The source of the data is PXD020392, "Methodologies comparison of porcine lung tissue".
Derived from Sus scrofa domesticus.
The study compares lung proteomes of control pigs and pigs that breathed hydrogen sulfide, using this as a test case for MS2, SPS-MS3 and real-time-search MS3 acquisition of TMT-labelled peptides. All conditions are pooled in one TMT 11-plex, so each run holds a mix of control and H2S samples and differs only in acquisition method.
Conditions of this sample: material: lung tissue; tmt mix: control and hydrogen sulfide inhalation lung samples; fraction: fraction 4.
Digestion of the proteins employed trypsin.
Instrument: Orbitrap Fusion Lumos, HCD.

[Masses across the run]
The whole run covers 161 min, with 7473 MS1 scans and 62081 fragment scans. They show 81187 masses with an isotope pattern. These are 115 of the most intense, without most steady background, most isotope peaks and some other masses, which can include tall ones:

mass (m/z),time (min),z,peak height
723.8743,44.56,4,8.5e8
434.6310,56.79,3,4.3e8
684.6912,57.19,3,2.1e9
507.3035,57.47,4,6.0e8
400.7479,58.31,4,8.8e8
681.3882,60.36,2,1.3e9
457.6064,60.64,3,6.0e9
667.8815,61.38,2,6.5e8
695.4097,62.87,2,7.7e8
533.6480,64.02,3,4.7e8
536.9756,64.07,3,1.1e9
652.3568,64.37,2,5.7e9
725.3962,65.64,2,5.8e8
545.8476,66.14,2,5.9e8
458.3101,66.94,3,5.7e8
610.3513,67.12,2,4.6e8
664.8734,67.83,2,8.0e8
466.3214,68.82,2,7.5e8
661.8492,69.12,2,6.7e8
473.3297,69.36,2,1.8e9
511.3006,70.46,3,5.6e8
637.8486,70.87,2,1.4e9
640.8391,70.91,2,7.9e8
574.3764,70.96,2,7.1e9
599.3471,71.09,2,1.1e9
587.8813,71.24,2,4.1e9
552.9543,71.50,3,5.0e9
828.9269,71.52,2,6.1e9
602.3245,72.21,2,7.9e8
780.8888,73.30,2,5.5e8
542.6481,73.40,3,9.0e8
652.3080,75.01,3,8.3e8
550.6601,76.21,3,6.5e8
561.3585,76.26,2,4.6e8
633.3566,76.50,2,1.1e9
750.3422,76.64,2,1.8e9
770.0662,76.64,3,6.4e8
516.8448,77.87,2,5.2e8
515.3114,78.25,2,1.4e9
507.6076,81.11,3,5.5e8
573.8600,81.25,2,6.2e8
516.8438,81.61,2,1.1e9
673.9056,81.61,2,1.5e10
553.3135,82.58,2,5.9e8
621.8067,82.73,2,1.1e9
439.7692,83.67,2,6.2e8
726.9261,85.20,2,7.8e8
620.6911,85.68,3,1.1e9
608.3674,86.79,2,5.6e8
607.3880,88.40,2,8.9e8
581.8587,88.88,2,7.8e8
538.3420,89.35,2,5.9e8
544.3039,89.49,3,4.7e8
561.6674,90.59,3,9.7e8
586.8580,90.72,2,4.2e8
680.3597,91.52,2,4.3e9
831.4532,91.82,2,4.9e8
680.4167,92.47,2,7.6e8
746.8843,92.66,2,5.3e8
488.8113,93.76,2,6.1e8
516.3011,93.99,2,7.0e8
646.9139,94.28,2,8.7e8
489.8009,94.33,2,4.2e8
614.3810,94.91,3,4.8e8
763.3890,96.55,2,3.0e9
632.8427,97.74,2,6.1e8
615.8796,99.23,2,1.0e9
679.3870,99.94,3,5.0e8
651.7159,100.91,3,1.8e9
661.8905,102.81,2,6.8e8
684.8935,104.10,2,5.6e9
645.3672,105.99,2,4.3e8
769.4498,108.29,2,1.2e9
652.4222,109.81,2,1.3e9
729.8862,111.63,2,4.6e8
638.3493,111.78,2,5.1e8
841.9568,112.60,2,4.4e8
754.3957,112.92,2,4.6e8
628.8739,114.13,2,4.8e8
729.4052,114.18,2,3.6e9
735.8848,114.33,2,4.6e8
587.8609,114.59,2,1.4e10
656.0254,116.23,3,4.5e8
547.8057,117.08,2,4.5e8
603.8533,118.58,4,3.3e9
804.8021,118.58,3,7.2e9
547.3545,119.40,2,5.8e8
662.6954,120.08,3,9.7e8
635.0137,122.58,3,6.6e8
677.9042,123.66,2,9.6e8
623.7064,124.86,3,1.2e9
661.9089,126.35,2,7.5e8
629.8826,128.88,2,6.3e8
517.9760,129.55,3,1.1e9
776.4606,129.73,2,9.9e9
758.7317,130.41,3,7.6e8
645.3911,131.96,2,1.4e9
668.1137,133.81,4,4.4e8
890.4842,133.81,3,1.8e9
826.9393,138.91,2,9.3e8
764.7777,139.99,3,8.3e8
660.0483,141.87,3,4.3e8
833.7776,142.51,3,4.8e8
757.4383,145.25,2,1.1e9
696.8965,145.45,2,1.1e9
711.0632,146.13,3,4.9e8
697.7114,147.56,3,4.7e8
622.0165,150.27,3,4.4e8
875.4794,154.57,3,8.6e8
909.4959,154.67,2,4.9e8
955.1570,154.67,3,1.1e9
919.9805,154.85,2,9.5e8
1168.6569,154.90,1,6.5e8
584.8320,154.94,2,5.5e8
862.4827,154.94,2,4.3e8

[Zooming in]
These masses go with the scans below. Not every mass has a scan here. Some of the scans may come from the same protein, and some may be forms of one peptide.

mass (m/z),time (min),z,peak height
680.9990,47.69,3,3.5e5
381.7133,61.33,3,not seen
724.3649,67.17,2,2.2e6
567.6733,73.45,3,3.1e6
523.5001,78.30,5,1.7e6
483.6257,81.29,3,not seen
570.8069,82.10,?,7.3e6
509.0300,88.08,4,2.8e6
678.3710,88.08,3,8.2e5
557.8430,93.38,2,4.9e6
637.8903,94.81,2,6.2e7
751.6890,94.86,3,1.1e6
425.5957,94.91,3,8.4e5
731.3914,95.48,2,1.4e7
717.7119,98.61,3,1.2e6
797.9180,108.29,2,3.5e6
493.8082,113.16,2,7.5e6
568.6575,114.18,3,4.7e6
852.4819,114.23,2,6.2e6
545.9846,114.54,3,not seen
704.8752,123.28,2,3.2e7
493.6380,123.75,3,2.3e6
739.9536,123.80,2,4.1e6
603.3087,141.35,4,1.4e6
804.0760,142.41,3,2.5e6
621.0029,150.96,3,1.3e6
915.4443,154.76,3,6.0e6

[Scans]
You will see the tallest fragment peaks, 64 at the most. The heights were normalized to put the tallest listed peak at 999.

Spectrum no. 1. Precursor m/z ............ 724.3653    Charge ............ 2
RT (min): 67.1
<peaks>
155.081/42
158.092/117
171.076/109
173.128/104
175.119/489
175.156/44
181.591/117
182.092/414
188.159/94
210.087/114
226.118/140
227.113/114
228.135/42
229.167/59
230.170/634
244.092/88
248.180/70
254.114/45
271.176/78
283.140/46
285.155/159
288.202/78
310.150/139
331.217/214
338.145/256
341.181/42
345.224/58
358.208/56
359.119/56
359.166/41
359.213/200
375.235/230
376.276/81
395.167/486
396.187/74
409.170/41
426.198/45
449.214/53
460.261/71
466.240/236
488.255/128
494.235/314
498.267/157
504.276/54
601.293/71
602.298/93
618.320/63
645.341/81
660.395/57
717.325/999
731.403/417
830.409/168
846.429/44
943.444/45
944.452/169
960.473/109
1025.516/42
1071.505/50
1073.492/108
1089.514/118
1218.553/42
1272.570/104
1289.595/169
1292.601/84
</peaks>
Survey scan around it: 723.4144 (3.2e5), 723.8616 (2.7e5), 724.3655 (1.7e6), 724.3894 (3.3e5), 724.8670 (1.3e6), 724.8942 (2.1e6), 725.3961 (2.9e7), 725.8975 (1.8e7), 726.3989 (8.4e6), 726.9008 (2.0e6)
Annotated peaks: y1-NH3 (158.092); y1 (175.119); internal IN (228.135); intact tag (230.170); internal EN (244.092); y2-NH3 (271.176); y2 (288.202); a1 (331.217); y3-NH3 (358.208); internal END (359.119); b1 (359.213); y3 (375.235); a2 (460.261); b2 (488.255); y4 (504.276); y5-NH3 (601.293); b3 (602.298); y5 (618.320); b4 (717.325); y6 (731.403); b5 (830.409); y7 (846.429); y8-NH3 (943.444); b6 (944.452); y8 (960.473); y9-H2O (1071.505); b7 (1073.492); y9 (1089.514)
Likeliest peptide: (tmt)-EENDINESIR 99%

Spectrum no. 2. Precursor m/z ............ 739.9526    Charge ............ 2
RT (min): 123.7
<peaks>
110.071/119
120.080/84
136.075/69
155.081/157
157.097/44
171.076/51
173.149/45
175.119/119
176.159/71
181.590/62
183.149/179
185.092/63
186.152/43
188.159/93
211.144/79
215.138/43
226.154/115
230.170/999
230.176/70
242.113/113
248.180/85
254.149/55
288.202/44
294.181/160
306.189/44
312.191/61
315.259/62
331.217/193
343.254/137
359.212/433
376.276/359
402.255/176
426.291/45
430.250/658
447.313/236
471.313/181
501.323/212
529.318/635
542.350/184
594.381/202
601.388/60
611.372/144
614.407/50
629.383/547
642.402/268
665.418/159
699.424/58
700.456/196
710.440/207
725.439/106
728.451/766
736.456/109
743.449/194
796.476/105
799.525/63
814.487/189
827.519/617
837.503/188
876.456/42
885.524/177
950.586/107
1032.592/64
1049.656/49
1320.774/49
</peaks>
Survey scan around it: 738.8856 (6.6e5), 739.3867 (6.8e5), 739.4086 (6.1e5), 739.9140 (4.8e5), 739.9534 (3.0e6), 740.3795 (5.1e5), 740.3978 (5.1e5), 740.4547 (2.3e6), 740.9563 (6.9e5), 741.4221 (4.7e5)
Annotated peaks: imm. F (120.080); internal IT (215.138); intact tag (230.170); a1 (331.217); b1 (359.212); y1 (376.276); a2 (402.255); b2 (430.250); y2 (447.313); a3 (501.323); b3 (529.318); y3 (594.381); a4 (614.407); b4 (642.402); y4 (665.418); b5-H2O (725.439); y5 (736.456); b5 (743.449); b6-H2O (796.476); b6 (814.487); y6 (837.503); b7 (885.524); y7 (950.586); b8 (1032.592); y8 (1049.656)
Likeliest peptide: (tmt)-EAVITAAFAK(tmt) 99%

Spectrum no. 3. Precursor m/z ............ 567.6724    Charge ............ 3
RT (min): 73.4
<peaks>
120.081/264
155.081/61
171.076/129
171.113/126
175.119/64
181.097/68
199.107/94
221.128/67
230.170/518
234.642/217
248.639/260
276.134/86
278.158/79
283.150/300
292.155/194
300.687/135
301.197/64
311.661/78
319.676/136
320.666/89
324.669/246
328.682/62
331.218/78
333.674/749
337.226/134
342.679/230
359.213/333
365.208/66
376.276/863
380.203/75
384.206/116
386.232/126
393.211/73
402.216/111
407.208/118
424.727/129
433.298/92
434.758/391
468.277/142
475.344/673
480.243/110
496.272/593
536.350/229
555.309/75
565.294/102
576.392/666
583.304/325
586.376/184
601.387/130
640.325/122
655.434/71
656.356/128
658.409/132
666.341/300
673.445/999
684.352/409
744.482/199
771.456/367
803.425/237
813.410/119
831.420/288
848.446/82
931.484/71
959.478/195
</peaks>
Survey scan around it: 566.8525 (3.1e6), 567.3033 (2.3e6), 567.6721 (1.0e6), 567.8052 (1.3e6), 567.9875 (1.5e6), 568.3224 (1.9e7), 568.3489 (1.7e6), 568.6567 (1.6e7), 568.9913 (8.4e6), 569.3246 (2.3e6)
Annotated peaks: intact tag (230.170); b3++ (300.687); b4++ (365.208); y1 (376.276); y2 (475.344); y3-NH3 (586.376)
Likeliest peptide: (tmt)-RVDELQQQVK(tmt) 90%
Likely interfering peptide: (tmt)-EHSTFQAPTVK(tmt) (3+), giving b2 (496.272); y3 (576.392); b3 (583.304); y4 (673.445); b4 (684.352); y5 (744.482); b5 (831.420); b6 (959.478)

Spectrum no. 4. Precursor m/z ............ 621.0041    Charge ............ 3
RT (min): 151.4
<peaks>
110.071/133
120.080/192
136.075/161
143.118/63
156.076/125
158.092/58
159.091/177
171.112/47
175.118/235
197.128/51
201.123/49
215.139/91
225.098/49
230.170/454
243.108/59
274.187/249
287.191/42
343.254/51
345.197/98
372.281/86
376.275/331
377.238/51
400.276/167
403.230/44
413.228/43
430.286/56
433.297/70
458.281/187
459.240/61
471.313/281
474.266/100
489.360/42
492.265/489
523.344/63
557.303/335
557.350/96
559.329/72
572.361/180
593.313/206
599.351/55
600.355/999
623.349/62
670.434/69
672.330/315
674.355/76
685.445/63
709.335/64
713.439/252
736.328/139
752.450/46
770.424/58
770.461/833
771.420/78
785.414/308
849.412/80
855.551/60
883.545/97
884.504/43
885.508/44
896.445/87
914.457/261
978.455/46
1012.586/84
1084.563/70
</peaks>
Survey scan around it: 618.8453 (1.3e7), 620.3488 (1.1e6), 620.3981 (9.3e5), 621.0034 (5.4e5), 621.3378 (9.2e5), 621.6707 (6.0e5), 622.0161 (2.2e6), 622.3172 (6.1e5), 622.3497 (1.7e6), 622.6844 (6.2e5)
Annotated peaks: y1-NH3 (158.092); y1 (175.118); intact tag (230.170); y2 (274.187); b1 (287.191); a2 (372.281); b2 (400.276); y3 (403.230); b3 (471.313); y4 (474.266); y5-CH4SO (557.303); a4 (572.361); b4 (600.355); y6-CH4SO (672.330); a5 (685.445); b5 (713.439); y6 (736.328); b6-H2O (752.450); b6 (770.461); y7-CH4SO (785.414); y7 (849.412); a7 (855.551); b7 (883.545); y8-CH4SO (914.457); y8 (978.455); b8 (1012.586); y10-CH4SO (1084.563)
Likeliest peptide: (tmt)-GLAELGLELDM(ox)AEVR 99%

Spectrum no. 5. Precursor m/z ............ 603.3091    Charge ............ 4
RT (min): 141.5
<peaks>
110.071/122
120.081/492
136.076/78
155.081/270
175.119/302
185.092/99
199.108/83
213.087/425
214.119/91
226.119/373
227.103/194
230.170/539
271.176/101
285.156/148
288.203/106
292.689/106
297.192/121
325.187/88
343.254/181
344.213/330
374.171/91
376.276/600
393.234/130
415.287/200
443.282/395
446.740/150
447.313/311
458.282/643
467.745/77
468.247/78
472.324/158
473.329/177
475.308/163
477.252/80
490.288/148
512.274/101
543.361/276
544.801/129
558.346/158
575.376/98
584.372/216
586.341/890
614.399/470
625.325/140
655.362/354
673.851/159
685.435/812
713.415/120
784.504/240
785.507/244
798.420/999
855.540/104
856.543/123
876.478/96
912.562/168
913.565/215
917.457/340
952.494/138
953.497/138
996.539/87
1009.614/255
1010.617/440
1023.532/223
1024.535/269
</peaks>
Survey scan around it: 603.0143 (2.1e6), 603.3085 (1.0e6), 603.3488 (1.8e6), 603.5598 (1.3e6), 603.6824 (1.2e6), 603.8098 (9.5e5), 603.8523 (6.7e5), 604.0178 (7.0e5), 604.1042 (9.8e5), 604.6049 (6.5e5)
Annotated peaks: imm. H (110.071); imm. F (120.081); imm. Y (136.076); intact tag (230.170); y3++ (292.689); b1 (344.213); internal PEF (374.171); y1 (376.276); a2 (415.287); b2 (443.282); y2 (447.313); y6++ (512.274); y3 (584.372); y8++ (625.325); b4 (655.362); y9++ (673.851); y4 (713.415); y5 (876.478); b6 (917.457)
Likeliest peptide: (tmt)-NVPDFDFPPEFYEHAK(tmt) 99%

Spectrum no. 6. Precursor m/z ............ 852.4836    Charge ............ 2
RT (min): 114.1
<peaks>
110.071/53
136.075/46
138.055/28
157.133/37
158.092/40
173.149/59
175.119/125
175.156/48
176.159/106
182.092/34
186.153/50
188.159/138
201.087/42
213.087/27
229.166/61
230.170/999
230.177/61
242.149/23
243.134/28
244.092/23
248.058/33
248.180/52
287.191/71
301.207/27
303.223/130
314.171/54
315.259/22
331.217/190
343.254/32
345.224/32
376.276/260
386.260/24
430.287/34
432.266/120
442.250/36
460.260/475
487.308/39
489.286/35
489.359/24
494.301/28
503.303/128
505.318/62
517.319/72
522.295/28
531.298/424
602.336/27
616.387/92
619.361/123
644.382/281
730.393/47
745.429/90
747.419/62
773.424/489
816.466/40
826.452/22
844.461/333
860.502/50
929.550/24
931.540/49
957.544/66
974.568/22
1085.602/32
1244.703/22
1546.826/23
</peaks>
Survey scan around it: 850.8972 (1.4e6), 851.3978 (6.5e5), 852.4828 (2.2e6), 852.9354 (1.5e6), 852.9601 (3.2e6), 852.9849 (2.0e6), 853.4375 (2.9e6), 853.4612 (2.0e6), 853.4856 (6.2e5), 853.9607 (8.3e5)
Annotated peaks: internal EA (201.087); intact tag (230.170); internal LQ (242.149); internal LE (243.134); internal NE (244.092); a1 (303.223); internal EAL (314.171); b1 (331.217); y1 (376.276); a2 (432.266); b2-H2O (442.250); b2 (460.260); y2-H2O (487.308); a3 (503.303); y2 (505.318); b3 (531.298); y3-NH3 (602.336); a4 (616.387); y3 (619.361); b4 (644.382); y4-NH3 (730.393); a5 (745.429); y4 (747.419); b5 (773.424); a6 (816.466); b6-H2O (826.452); b6 (844.461); y5 (860.502); a7 (929.550); y6 (931.540); b7 (957.544); b8 (1085.602); y9 (1244.703)
Likeliest peptide: (tmt)-TEALEALQNEK(tmt) 99%

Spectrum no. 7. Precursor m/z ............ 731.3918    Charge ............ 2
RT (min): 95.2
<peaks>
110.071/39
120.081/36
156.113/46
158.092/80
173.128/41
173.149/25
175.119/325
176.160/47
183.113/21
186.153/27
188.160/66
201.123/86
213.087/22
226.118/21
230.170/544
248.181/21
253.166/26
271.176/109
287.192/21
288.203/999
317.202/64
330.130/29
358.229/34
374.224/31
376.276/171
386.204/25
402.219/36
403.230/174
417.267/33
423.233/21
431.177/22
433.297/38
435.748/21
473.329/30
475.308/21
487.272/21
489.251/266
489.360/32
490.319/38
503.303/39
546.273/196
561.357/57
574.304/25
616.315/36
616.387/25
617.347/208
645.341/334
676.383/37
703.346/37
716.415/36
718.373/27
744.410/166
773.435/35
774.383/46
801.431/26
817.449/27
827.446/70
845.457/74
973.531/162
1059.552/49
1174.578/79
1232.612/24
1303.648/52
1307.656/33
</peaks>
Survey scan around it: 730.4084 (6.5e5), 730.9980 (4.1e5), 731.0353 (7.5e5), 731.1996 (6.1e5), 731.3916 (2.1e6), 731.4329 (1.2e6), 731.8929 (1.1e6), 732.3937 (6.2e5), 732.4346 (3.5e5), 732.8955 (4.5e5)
Annotated peaks: y1-NH3 (158.092); internal VT-CO (173.128); y1 (175.119); internal VT-H2O (183.113); internal VT (201.123); intact tag (230.170); y2-NH3 (271.176); y2 (288.203); b1 (317.202); internal VDD (330.130); b2 (374.224); y3-NH3 (386.204); y3 (403.230); internal TVDD (431.177); y9++ (487.272); b3 (489.251); b4 (546.273); a5 (617.347); b5 (645.341); a6 (716.415); y6 (718.373); b6 (744.410); y7 (817.449); b7-H2O (827.446); b7 (845.457); y9 (973.531); b9 (1059.552); b10 (1174.578)
Likeliest peptide: (tmt)-SGDGVVTVDDLR 99%
Likely interfering peptide: (tmt)-QEESAFESPSPPDAGGK(tmt) (3+), giving y1 (376.276); y2 (433.297); y3 (490.319); y4 (561.357); b3 (616.315); y5 (676.383); b4 (703.346); y6 (773.435); b5 (774.383)

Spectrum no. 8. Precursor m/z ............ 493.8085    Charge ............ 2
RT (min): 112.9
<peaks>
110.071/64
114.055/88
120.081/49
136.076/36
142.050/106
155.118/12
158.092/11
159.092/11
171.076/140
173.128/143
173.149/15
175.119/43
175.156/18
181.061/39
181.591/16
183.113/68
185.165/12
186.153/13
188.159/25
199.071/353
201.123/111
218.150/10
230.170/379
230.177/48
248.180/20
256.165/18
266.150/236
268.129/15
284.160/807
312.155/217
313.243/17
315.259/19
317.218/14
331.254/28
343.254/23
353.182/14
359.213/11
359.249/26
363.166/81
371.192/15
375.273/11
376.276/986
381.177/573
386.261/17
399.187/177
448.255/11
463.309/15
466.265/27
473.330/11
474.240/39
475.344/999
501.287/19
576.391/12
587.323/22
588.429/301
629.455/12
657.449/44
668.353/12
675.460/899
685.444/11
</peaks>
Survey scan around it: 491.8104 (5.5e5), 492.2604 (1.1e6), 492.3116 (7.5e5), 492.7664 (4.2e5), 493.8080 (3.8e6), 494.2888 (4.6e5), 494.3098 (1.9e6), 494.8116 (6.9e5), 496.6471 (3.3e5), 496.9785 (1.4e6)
Annotated peaks: b1 (114.055); internal VT-CO (173.128); internal VT-H2O (183.113); internal VT (201.123); intact tag (230.170); a3 (284.160); b3 (312.155); y1-NH3 (359.249); y1 (376.276); y3 (576.391); y4-H2O (657.449); y4 (675.460)
Likeliest peptide: (ac)-ATPVVTK(tmt) 65% / (ac)-ATPVTVK(tmt) 15%
The peaks leave doubt about the order of one residue pair.

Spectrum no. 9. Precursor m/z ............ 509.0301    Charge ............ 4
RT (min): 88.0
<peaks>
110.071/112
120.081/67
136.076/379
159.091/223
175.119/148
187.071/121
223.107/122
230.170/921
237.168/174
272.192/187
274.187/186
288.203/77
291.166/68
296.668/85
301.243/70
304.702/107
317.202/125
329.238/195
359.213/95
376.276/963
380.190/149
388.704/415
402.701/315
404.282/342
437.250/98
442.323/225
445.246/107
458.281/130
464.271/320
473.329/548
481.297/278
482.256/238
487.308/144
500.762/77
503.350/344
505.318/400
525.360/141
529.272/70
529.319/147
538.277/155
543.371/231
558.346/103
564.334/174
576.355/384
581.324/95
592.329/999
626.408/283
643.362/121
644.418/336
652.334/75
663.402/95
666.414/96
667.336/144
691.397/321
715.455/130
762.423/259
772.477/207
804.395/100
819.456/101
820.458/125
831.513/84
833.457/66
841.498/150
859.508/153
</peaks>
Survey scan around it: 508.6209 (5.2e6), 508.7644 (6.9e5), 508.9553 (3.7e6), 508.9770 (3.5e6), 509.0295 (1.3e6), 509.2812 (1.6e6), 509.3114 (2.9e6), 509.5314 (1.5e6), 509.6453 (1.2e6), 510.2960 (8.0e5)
Annotated peaks: imm. H (110.071); imm. W (159.091); intact tag (230.170); y2++ (237.168); b1 (359.213); y1 (376.276); b5++ (402.701); y2 (473.329); b7-H2O++ (500.762); b8-H2O++ (529.272); b8++ (538.277); b10++ (652.334); b4 (667.336); b5 (804.395)
Likeliest peptide: (tmt)-EHNGHITGIDWAPK(tmt) 99%
Likely interfering peptide: (tmt)-SFQVAGEAEK(tmt) (3+), giving b2 (464.271); y2 (505.318); y3 (576.355); b3 (592.329); b4 (691.397); y5 (762.423); b6 (819.456); y6 (833.457)

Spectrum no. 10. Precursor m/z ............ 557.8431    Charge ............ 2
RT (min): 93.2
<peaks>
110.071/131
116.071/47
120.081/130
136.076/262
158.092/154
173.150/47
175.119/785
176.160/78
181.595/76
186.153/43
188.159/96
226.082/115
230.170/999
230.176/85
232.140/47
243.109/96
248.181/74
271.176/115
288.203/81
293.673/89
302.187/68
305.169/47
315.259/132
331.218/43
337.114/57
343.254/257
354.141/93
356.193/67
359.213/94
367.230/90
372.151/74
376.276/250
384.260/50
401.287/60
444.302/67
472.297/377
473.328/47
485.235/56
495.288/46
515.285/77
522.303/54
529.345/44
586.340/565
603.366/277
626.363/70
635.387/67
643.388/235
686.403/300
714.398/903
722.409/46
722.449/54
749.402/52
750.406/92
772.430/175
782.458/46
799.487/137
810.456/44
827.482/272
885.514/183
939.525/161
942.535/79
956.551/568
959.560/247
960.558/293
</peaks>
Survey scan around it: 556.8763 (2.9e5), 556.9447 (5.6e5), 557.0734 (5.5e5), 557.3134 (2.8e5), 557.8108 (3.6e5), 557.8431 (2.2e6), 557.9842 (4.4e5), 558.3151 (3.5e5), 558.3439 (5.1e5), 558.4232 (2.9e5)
Annotated peaks: y1-NH3 (158.092); y1 (175.119); intact tag (230.170); internal NQ (243.109); y2-NH3 (271.176); y2 (288.203); a1 (315.259); b1 (343.254); internal ENQ-H2O (354.141); internal NQL (356.193); internal ENQ (372.151); y3-NH3 (384.260); y3 (401.287); a2 (444.302); b2 (472.297); internal ENQL (485.235); y4 (529.345); b3 (586.340); y5-NH3 (626.363); y5 (643.388); a4 (686.403); b4 (714.398); y6 (772.430); a5 (799.487); b5-NH3 (810.456); b5 (827.482)
Likeliest peptide: (tmt)-LENQLLR 99%

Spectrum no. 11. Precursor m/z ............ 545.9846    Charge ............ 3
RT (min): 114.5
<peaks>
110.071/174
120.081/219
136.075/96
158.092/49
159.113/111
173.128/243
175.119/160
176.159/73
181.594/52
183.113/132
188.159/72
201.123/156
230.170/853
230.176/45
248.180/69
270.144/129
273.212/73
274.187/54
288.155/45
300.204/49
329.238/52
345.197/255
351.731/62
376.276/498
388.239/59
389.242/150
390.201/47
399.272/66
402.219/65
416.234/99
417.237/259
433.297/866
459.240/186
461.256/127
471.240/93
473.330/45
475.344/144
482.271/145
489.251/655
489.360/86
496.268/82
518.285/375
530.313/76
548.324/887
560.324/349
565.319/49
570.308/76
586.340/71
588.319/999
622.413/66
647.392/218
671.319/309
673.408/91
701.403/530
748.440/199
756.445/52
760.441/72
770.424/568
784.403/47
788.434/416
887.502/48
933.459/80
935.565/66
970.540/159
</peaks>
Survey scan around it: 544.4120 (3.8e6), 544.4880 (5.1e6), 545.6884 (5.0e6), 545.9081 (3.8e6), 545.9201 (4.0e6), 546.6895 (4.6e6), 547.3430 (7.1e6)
Annotated peaks: internal LS-CO (173.128); internal LS-H2O (183.113); internal LS (201.123); intact tag (230.170); internal SVT-H2O (270.144); internal SVT (288.155); b1 (345.197); y1 (376.276); b2 (402.219); y2 (433.297); a3 (461.256); b3-H2O (471.240); b3 (489.251); y3-H2O (530.313); y3 (548.324); a4 (560.324); b4-H2O (570.308); b4 (588.319); y4 (647.392); a5 (673.408); b5 (701.403); y5 (748.440); a6 (760.441); b6-H2O (770.424); b6 (788.434); b7 (887.502); b8-H2O (970.540)
Likeliest peptide: (tmt)-DGSVLSVTVDGK(tmt) via the M+1 peak 99%

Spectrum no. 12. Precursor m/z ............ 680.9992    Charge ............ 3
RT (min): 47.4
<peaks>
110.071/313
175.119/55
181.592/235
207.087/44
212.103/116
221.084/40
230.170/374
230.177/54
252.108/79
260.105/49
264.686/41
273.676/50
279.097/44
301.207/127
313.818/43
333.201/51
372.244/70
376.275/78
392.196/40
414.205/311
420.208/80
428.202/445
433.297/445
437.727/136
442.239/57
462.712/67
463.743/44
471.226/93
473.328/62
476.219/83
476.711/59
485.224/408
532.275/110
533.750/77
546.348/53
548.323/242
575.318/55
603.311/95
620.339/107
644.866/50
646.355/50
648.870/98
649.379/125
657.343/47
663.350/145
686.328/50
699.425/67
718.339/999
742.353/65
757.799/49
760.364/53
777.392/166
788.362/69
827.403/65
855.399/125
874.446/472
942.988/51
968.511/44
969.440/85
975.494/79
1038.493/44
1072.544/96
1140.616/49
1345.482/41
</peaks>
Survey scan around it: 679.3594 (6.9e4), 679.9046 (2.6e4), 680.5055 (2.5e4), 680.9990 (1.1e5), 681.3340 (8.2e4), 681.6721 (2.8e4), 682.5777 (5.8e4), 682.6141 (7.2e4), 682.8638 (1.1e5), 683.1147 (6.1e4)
Annotated peaks: imm. H (110.071); internal NP (212.103); intact tag (230.170); internal HN (252.108); b1 (301.207); b2 (372.244); y1 (376.275); b6++ (428.202); y2 (433.297); y6++ (437.727); b7-H2O++ (476.219); b7-NH3++ (476.711); b7++ (485.224); b3 (532.275); b8++ (533.750); y3 (548.323); a4 (575.318); b4 (603.311); y4 (663.350); b5 (718.339); y5-NH3 (760.364); y5 (777.392); a6 (827.403); b6 (855.399); y6 (874.446); b7 (969.440); y7 (975.494); y8 (1072.544)
Likeliest peptide: (tmt)-AAC(cam)ADHNPTPNDDGK(tmt) 99%

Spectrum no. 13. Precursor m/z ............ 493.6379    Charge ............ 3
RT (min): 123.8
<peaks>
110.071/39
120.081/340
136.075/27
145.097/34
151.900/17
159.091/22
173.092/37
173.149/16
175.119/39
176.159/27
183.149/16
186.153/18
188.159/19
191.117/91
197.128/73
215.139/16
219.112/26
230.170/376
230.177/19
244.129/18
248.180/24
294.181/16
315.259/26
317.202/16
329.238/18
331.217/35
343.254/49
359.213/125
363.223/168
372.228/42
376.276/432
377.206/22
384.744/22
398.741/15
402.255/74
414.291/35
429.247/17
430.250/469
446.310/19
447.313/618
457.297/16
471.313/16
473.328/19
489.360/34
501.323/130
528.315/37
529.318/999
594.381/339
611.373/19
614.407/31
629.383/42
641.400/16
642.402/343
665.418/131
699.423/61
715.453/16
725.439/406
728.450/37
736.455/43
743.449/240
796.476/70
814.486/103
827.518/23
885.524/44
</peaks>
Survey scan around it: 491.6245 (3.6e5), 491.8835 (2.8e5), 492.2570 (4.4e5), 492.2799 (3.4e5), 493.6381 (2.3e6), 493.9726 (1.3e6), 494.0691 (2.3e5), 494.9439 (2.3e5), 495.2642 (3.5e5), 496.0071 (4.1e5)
The same neutral mass as scan 2, in a different charge state and at about the same time. Recurring here: scan 2's b5, b6, b7, y1, y2, y3, y4 and y5.
Annotated peaks: imm. F (120.081); internal TA-CO (145.097); internal TA (173.092); internal AF-CO (191.117); internal IT-H2O (197.128); internal IT (215.139); internal AF (219.112); intact tag (230.170); internal TAA (244.129); a1 (331.217); b1 (359.213); y1 (376.276); a2 (402.255); b2 (430.250); y2 (447.313); a3 (501.323); b3 (529.318); y3 (594.381); a4 (614.407); b4 (642.402); y4 (665.418); a5 (715.453); b5-H2O (725.439); y5 (736.455); b5 (743.449); b6-H2O (796.476); b6 (814.486); b7 (885.524)
Likeliest peptide: (tmt)-EAVITAAFAK(tmt) 99%

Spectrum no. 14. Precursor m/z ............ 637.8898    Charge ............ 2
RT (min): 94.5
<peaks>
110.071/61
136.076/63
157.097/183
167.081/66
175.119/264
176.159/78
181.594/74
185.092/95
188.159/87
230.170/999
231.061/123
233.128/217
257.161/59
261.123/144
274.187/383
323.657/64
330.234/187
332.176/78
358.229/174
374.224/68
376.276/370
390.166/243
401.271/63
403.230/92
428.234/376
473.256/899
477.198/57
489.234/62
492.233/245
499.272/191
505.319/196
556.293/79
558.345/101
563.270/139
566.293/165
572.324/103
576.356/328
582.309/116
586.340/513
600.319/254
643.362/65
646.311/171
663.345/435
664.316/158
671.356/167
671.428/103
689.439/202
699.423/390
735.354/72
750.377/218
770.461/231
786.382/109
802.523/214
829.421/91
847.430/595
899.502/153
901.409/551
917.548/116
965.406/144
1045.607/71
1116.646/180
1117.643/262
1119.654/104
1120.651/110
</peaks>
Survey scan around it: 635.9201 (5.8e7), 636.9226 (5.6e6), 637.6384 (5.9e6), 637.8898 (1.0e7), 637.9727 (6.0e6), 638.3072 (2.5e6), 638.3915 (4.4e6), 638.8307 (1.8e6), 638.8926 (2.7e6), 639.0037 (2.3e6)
Annotated peaks: intact tag (230.170); a1 (330.234); b1 (358.229); y1 (376.276); b2 (473.256); y2 (505.319); a3 (558.345); y3 (576.356); b3 (586.340); y4-H2O (671.428); y4 (689.439); b4 (699.423); b5 (770.461); y5 (802.523); b6 (899.502); y6 (917.548)
Likeliest peptide: (tmt)-QDLLAEK(tmt) 99%

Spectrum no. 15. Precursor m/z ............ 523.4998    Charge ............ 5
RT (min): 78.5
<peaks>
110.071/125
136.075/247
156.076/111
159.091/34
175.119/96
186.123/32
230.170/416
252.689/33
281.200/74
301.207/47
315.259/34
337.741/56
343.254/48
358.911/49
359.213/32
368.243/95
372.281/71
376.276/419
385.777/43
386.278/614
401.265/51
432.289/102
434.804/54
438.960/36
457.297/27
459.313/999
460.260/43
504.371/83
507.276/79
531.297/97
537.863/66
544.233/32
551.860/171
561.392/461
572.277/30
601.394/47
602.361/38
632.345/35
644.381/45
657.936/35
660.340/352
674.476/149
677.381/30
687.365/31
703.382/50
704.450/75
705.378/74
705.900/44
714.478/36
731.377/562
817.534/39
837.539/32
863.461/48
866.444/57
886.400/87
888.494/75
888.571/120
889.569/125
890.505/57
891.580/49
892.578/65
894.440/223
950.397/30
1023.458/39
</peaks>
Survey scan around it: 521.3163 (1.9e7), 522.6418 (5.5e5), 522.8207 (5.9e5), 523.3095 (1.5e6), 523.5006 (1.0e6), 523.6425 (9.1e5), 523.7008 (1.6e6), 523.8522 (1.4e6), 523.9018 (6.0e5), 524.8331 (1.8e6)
Annotated peaks: imm. H (110.071); y1 (175.119); intact tag (230.170); b1 (301.207); b6+++ (368.243); b3++ (386.278); b7+++ (401.265); b4++ (434.804); b8+++ (438.960); y9++ (544.233); b6++ (551.860); y5-CH4SO (572.277); b7++ (601.394); b8++ (657.936); b9++ (714.478); y8-CH4SO (886.400); y8 (950.397); y9-CH4SO (1023.458)
Likeliest peptide: (tmt)-ALK(tmt)PPHVILVHGEQNEM(ox)AR 99%

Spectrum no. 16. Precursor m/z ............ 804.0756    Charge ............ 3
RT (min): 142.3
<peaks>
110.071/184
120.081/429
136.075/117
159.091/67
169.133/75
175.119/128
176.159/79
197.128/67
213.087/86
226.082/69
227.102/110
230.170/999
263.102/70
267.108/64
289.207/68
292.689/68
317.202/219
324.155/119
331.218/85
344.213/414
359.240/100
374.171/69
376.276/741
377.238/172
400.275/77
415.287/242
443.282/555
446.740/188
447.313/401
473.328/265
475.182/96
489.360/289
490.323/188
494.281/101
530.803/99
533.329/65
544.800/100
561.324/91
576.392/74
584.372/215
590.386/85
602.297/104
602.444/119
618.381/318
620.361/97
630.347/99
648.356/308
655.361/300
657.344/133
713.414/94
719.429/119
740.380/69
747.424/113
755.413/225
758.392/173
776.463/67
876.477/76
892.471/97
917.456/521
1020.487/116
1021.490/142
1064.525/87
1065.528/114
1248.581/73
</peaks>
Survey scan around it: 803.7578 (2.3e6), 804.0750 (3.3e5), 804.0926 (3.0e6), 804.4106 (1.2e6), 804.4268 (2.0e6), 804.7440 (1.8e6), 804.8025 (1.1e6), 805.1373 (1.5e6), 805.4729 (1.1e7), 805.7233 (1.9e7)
Same neutral mass as scan 5, in a different charge state. The peaks in common include that scan's b4, b6, y1, y2, y3, y3++, y4 and y5.
Annotated peaks: imm. H (110.071); imm. F (120.081); imm. Y (136.075); intact tag (230.170); y3++ (292.689); internal PPE (324.155); b1 (344.213); internal PEF (374.171); y1 (376.276); a2 (415.287); b2 (443.282); y2 (447.313); internal PDFD (475.182); y3 (584.372); b4 (655.361); y4 (713.414); y5 (876.477); b6 (917.456); b7 (1064.525); b7 isotope (1065.528)
Likeliest peptide: (tmt)-NVPDFDFPPEFYEHAK(tmt) 99%

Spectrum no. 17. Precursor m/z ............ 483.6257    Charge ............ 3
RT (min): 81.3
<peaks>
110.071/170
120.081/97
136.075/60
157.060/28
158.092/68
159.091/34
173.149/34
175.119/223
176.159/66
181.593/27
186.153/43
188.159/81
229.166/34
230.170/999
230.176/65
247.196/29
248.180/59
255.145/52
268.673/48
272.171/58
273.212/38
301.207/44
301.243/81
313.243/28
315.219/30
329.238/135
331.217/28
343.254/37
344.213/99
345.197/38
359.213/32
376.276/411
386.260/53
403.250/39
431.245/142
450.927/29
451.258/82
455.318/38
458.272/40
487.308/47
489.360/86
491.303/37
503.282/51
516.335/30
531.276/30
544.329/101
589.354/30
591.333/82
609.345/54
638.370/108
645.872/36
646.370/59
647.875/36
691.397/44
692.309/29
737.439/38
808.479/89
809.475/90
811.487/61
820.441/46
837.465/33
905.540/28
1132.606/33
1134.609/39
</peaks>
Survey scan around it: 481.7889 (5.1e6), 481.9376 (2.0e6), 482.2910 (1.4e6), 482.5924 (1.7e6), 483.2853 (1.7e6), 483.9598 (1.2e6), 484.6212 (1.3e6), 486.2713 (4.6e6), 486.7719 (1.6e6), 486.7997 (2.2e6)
Annotated peaks: imm. F (120.081); y1-NH3 (158.092); y1 (175.119); intact tag (230.170); y2-NH3 (255.145); y2 (272.171); y3++ (315.219); b1 (344.213); a2 (403.250); b2 (431.245); a3 (516.335); b3 (544.329); b6++ (589.354); b4 (691.397); b5 (820.441); y5 (905.540)
Likeliest peptide: (tmt)-NSLFEK(tmt)PR 99%

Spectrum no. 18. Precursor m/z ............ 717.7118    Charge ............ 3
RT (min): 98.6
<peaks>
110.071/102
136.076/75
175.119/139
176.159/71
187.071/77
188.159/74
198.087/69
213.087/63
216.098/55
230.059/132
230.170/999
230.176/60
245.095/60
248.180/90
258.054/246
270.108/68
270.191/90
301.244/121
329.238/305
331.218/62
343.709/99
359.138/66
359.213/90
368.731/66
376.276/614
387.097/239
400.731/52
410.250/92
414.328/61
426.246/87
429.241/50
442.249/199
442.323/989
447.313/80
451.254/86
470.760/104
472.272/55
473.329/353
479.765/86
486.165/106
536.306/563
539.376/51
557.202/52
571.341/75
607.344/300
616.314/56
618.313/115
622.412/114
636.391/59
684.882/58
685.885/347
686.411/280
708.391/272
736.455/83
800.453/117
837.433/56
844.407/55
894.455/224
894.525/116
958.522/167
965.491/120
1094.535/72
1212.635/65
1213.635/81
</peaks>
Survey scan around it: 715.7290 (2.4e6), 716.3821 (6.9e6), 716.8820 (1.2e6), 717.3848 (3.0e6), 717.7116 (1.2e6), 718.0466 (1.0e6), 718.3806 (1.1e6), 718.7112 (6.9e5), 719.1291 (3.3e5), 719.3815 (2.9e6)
Annotated peaks: internal GE (187.071); internal NT-H2O (198.087); internal NT (216.098); intact tag (230.170); internal PM(ox) (245.095); a1 (301.244); b1 (329.238); internal PM(ox)N (359.138); y1 (376.276); a2 (414.328); b2 (442.323); y2 (536.306); b3 (539.376); y3 (607.344); b4-CH4SO (622.412); b4 (686.411); y4 (708.391); b5-CH4SO (736.455); b5 (800.453); y5 (837.433); y6 (894.455); b7-CH4SO (894.525); b7 (958.522); y7 (965.491); y8 (1094.535)
Likeliest peptide: (tmt)-VLPM(ox)NTGVEAGETAC(cam)K(tmt) 99%

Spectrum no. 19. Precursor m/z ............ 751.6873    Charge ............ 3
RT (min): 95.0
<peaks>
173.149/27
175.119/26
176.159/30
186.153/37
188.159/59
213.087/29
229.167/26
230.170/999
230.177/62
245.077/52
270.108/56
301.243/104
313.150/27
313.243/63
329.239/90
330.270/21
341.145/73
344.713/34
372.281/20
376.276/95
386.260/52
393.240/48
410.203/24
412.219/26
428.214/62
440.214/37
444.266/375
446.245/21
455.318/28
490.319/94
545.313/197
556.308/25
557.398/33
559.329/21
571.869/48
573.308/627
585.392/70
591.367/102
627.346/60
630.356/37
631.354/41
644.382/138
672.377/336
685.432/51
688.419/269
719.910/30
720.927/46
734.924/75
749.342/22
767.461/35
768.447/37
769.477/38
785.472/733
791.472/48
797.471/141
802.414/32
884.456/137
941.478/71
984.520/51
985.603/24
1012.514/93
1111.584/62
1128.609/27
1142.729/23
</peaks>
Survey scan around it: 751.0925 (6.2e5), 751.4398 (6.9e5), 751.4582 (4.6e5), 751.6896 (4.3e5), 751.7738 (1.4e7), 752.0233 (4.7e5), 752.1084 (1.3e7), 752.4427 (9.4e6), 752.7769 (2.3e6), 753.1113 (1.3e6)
Annotated peaks: nothing assigned
Likeliest peptide: none found
Several fragments fit a peptide of similar m/z: (tmt)-VDEVPDGAVK(tmt)PPTNK(tmt) (3+), giving y1 (376.276); b2 (444.266); y2 (490.319); b3 (573.308); y3 (591.367); b4 (672.377); y4 (688.419); y5 (785.472); b6 (884.456); b7 (941.478); b8 (1012.514); b9 (1111.584); y6 (1142.729)

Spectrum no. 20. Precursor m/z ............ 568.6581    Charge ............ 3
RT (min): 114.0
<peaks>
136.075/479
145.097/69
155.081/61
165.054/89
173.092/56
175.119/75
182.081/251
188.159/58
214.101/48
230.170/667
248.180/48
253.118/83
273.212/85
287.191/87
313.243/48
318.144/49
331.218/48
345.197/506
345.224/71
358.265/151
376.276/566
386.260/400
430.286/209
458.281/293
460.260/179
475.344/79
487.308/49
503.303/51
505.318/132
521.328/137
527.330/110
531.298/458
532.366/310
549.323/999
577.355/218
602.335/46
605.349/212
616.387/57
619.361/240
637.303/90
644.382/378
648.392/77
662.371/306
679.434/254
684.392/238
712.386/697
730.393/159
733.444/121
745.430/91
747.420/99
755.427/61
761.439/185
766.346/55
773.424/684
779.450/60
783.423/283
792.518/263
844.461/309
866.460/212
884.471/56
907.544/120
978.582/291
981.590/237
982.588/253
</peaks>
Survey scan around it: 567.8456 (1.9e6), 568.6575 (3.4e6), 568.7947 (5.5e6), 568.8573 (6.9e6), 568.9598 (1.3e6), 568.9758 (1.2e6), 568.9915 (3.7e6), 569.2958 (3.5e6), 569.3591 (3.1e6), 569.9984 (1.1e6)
The same neutral mass as scan 6, in a different charge state and at about the same time. The peaks in common include scan 6's b3, b4, b5, b6, y1, y2, y3 and y4.
Annotated peaks: intact tag (230.170); b1 (331.218); y1-H2O (358.265); y1 (376.276); b2 (460.260); y2-H2O (487.308); a3 (503.303); y2 (505.318); b3 (531.298); y3-NH3 (602.335); a4 (616.387); y3 (619.361); b4 (644.382); y4-NH3 (730.393); a5 (745.430); y4 (747.420); b5 (773.424); b6 (844.461)
Likeliest peptide: (tmt)-TEALEALQNEK(tmt) 99%

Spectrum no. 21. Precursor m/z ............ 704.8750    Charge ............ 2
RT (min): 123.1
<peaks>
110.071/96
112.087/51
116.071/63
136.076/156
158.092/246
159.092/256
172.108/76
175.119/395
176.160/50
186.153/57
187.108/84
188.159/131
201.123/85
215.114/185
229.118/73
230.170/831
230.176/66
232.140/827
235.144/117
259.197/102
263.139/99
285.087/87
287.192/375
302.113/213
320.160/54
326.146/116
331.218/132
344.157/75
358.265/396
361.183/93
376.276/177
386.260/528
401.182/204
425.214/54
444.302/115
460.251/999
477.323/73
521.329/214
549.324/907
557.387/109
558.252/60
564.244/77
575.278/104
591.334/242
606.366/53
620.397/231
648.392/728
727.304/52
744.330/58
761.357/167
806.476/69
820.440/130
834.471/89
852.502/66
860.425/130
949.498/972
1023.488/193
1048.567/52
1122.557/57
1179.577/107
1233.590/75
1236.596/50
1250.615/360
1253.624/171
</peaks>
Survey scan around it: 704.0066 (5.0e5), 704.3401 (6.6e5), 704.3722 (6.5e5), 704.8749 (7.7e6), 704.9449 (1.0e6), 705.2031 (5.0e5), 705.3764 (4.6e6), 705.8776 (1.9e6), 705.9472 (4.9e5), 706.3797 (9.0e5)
Annotated peaks: imm. R-NH3 (112.087); imm. Y (136.076); y1-NH3 (158.092); imm. W (159.092); y1 (175.119); internal VE-CO (201.123); y2-NH3 (215.114); internal VE (229.118); intact tag (230.170); y2 (232.140); internal VY-CO (235.144); a1 (259.197); internal VY (263.139); b1 (287.192); internal WD (302.113); y3-NH3 (344.157); a2 (358.265); y3 (361.183); b2 (386.260); internal VWD (401.182); y4 (460.251); a3 (521.329); b3 (549.324); y5-NH3 (558.252); internal YVWD (564.244); y5 (575.278); a4 (620.397); b4 (648.392); y6-NH3 (744.330); y6 (761.357); a5 (806.476); b5 (834.471); y7 (860.425); b6 (949.498); y8 (1023.488); b7 (1048.567); y9 (1122.557)
Likeliest peptide: (tmt)-GVYVWDVEGR 99%

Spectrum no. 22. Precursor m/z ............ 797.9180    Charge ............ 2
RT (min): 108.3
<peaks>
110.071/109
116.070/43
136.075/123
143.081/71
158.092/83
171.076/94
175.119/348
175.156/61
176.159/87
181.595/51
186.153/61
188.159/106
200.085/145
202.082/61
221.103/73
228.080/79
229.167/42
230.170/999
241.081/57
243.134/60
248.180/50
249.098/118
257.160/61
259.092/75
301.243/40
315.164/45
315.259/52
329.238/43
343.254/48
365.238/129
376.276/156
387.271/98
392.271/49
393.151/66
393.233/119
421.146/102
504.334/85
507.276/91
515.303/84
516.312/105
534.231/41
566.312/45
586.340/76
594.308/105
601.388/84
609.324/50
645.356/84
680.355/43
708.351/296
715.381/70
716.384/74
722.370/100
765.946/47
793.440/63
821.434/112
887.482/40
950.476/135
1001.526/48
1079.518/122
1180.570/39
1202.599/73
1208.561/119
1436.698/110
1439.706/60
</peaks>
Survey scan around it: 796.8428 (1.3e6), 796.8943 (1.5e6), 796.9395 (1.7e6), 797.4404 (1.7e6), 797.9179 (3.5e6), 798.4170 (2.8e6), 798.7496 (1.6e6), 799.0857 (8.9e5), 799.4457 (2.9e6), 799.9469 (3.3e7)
Annotated peaks: imm. Y (136.075); y1-NH3 (158.092); y1 (175.119); intact tag (230.170); y2-NH3 (257.160); internal SNL (315.164); a1 (365.238); y3 (387.271); b1 (393.233); b2 (507.276); y4 (516.312); a3 (566.312); b3 (594.308); y5 (645.356); a4 (680.355); b4 (708.351); a5 (793.440); b5 (821.434); y7 (887.482); b6 (950.476); y8 (1001.526); b7 (1079.518); a8 (1180.570); y10 (1202.599); b8 (1208.561)
Likeliest peptide: (tmt)-YNSNLEEEIVR 99%

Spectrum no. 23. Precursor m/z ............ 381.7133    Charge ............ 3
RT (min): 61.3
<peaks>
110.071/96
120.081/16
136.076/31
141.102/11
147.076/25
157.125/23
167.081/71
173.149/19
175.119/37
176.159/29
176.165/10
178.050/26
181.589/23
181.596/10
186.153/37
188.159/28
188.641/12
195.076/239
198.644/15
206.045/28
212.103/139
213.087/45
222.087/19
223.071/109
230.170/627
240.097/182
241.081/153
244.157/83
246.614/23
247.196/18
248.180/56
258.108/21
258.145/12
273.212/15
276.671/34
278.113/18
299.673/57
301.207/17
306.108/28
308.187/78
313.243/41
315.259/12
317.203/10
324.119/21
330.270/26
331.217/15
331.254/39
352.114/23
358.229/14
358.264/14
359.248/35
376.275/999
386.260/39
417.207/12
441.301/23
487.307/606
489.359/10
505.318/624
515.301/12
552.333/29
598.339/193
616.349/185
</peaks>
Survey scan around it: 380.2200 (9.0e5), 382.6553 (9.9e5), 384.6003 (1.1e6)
Annotated peaks: nothing assigned
Likeliest peptide: no peptide assigned

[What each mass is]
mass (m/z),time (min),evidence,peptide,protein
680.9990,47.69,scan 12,(tmt)-AAC(cam)ADHNPTPNDDGK(tmt),GOLGA5
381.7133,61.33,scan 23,no label,-
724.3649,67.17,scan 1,(tmt)-EENDINESIR,MYO5C
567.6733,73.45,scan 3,(tmt)-RVDELQQQVK(tmt),GOLGA5
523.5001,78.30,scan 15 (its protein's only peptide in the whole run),(tmt)-ALK(tmt)PPHVILVHGEQNEM(ox)AR,CPSF3 (rests on one peptide)
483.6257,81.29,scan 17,(tmt)-NSLFEK(tmt)PR,MYO5C
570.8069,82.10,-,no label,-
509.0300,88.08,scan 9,(tmt)-EHNGHITGIDWAPK(tmt),ARPC1A
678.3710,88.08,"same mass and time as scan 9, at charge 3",(tmt)-EHNGHITGIDWAPK(tmt),ARPC1A
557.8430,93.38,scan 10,(tmt)-LENQLLR,GOLGA5
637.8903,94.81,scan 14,(tmt)-QDLLAEK(tmt),GNAS
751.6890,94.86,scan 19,no label,-
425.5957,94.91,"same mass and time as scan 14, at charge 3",(tmt)-QDLLAEK(tmt),GNAS
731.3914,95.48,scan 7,(tmt)-SGDGVVTVDDLR,CAPS
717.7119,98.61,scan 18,(tmt)-VLPM(ox)NTGVEAGETAC(cam)K(tmt),OAT
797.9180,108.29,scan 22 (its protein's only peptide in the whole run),(tmt)-YNSNLEEEIVR,RASSF8 (rests on one peptide)
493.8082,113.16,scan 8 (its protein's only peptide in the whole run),(ac)-ATPVVTK(tmt) (uncertain),"KATNB1, if the peptide is right (rests on one peptide)"
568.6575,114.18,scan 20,(tmt)-TEALEALQNEK(tmt),GOLGA5
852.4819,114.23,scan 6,(tmt)-TEALEALQNEK(tmt),GOLGA5
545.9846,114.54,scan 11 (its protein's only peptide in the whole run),(tmt)-DGSVLSVTVDGK(tmt) via the M+1 peak,CPSF3 (rests on one peptide)
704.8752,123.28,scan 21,(tmt)-GVYVWDVEGR,OAT
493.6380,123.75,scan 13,(tmt)-EAVITAAFAK(tmt),CAPS
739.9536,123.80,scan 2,(tmt)-EAVITAAFAK(tmt),CAPS
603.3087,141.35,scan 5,(tmt)-NVPDFDFPPEFYEHAK(tmt),GNAS
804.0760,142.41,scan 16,(tmt)-NVPDFDFPPEFYEHAK(tmt),GNAS
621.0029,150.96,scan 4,(tmt)-GLAELGLELDM(ox)AEVR,CAPS
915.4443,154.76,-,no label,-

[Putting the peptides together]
- Scans 1 and 17: 2 peptides of Myosin VC (MYO5C, A0A287ARB4). These scans cover residues 533-540 and 1189-1198 of its 1742 residues.
- Scans 2, 4, 7 and 13: 3 peptides of Calcyphosin (CAPS, A0A8D0JQJ6). These scans cover residues 49-63, 95-104 and 108-119 of its 220 residues.
- Scans 3, 6, 10, 12 and 20: 4 peptides of Golgin subfamily A member 5 (GOLGA5, A0A8D0N3I4). These scans cover residues 205-219, 228-234, 318-328 and 405-414 of its 730 residues.
- Scans 5, 14 and 16: 2 peptides of Guanine nucleotide-binding protein G(s) subunit alpha (GNAS, P29797). These scans cover residues 121-136 and 279-285 of its 397 residues.
- Scans 11 and 15: 2 peptides of Cleavage and polyadenylation specificity factor subunit 3 (CPSF3, A0A8D1IAD9). These scans cover residues 415-433 and 638-649 of its 691 residues.
- Scans 18 and 21: 2 peptides of Ornithine aminotransferase, mitochondrial (OAT, A0A8D1ZZH0). These scans cover residues 118-127 and 187-202 of its 514 residues.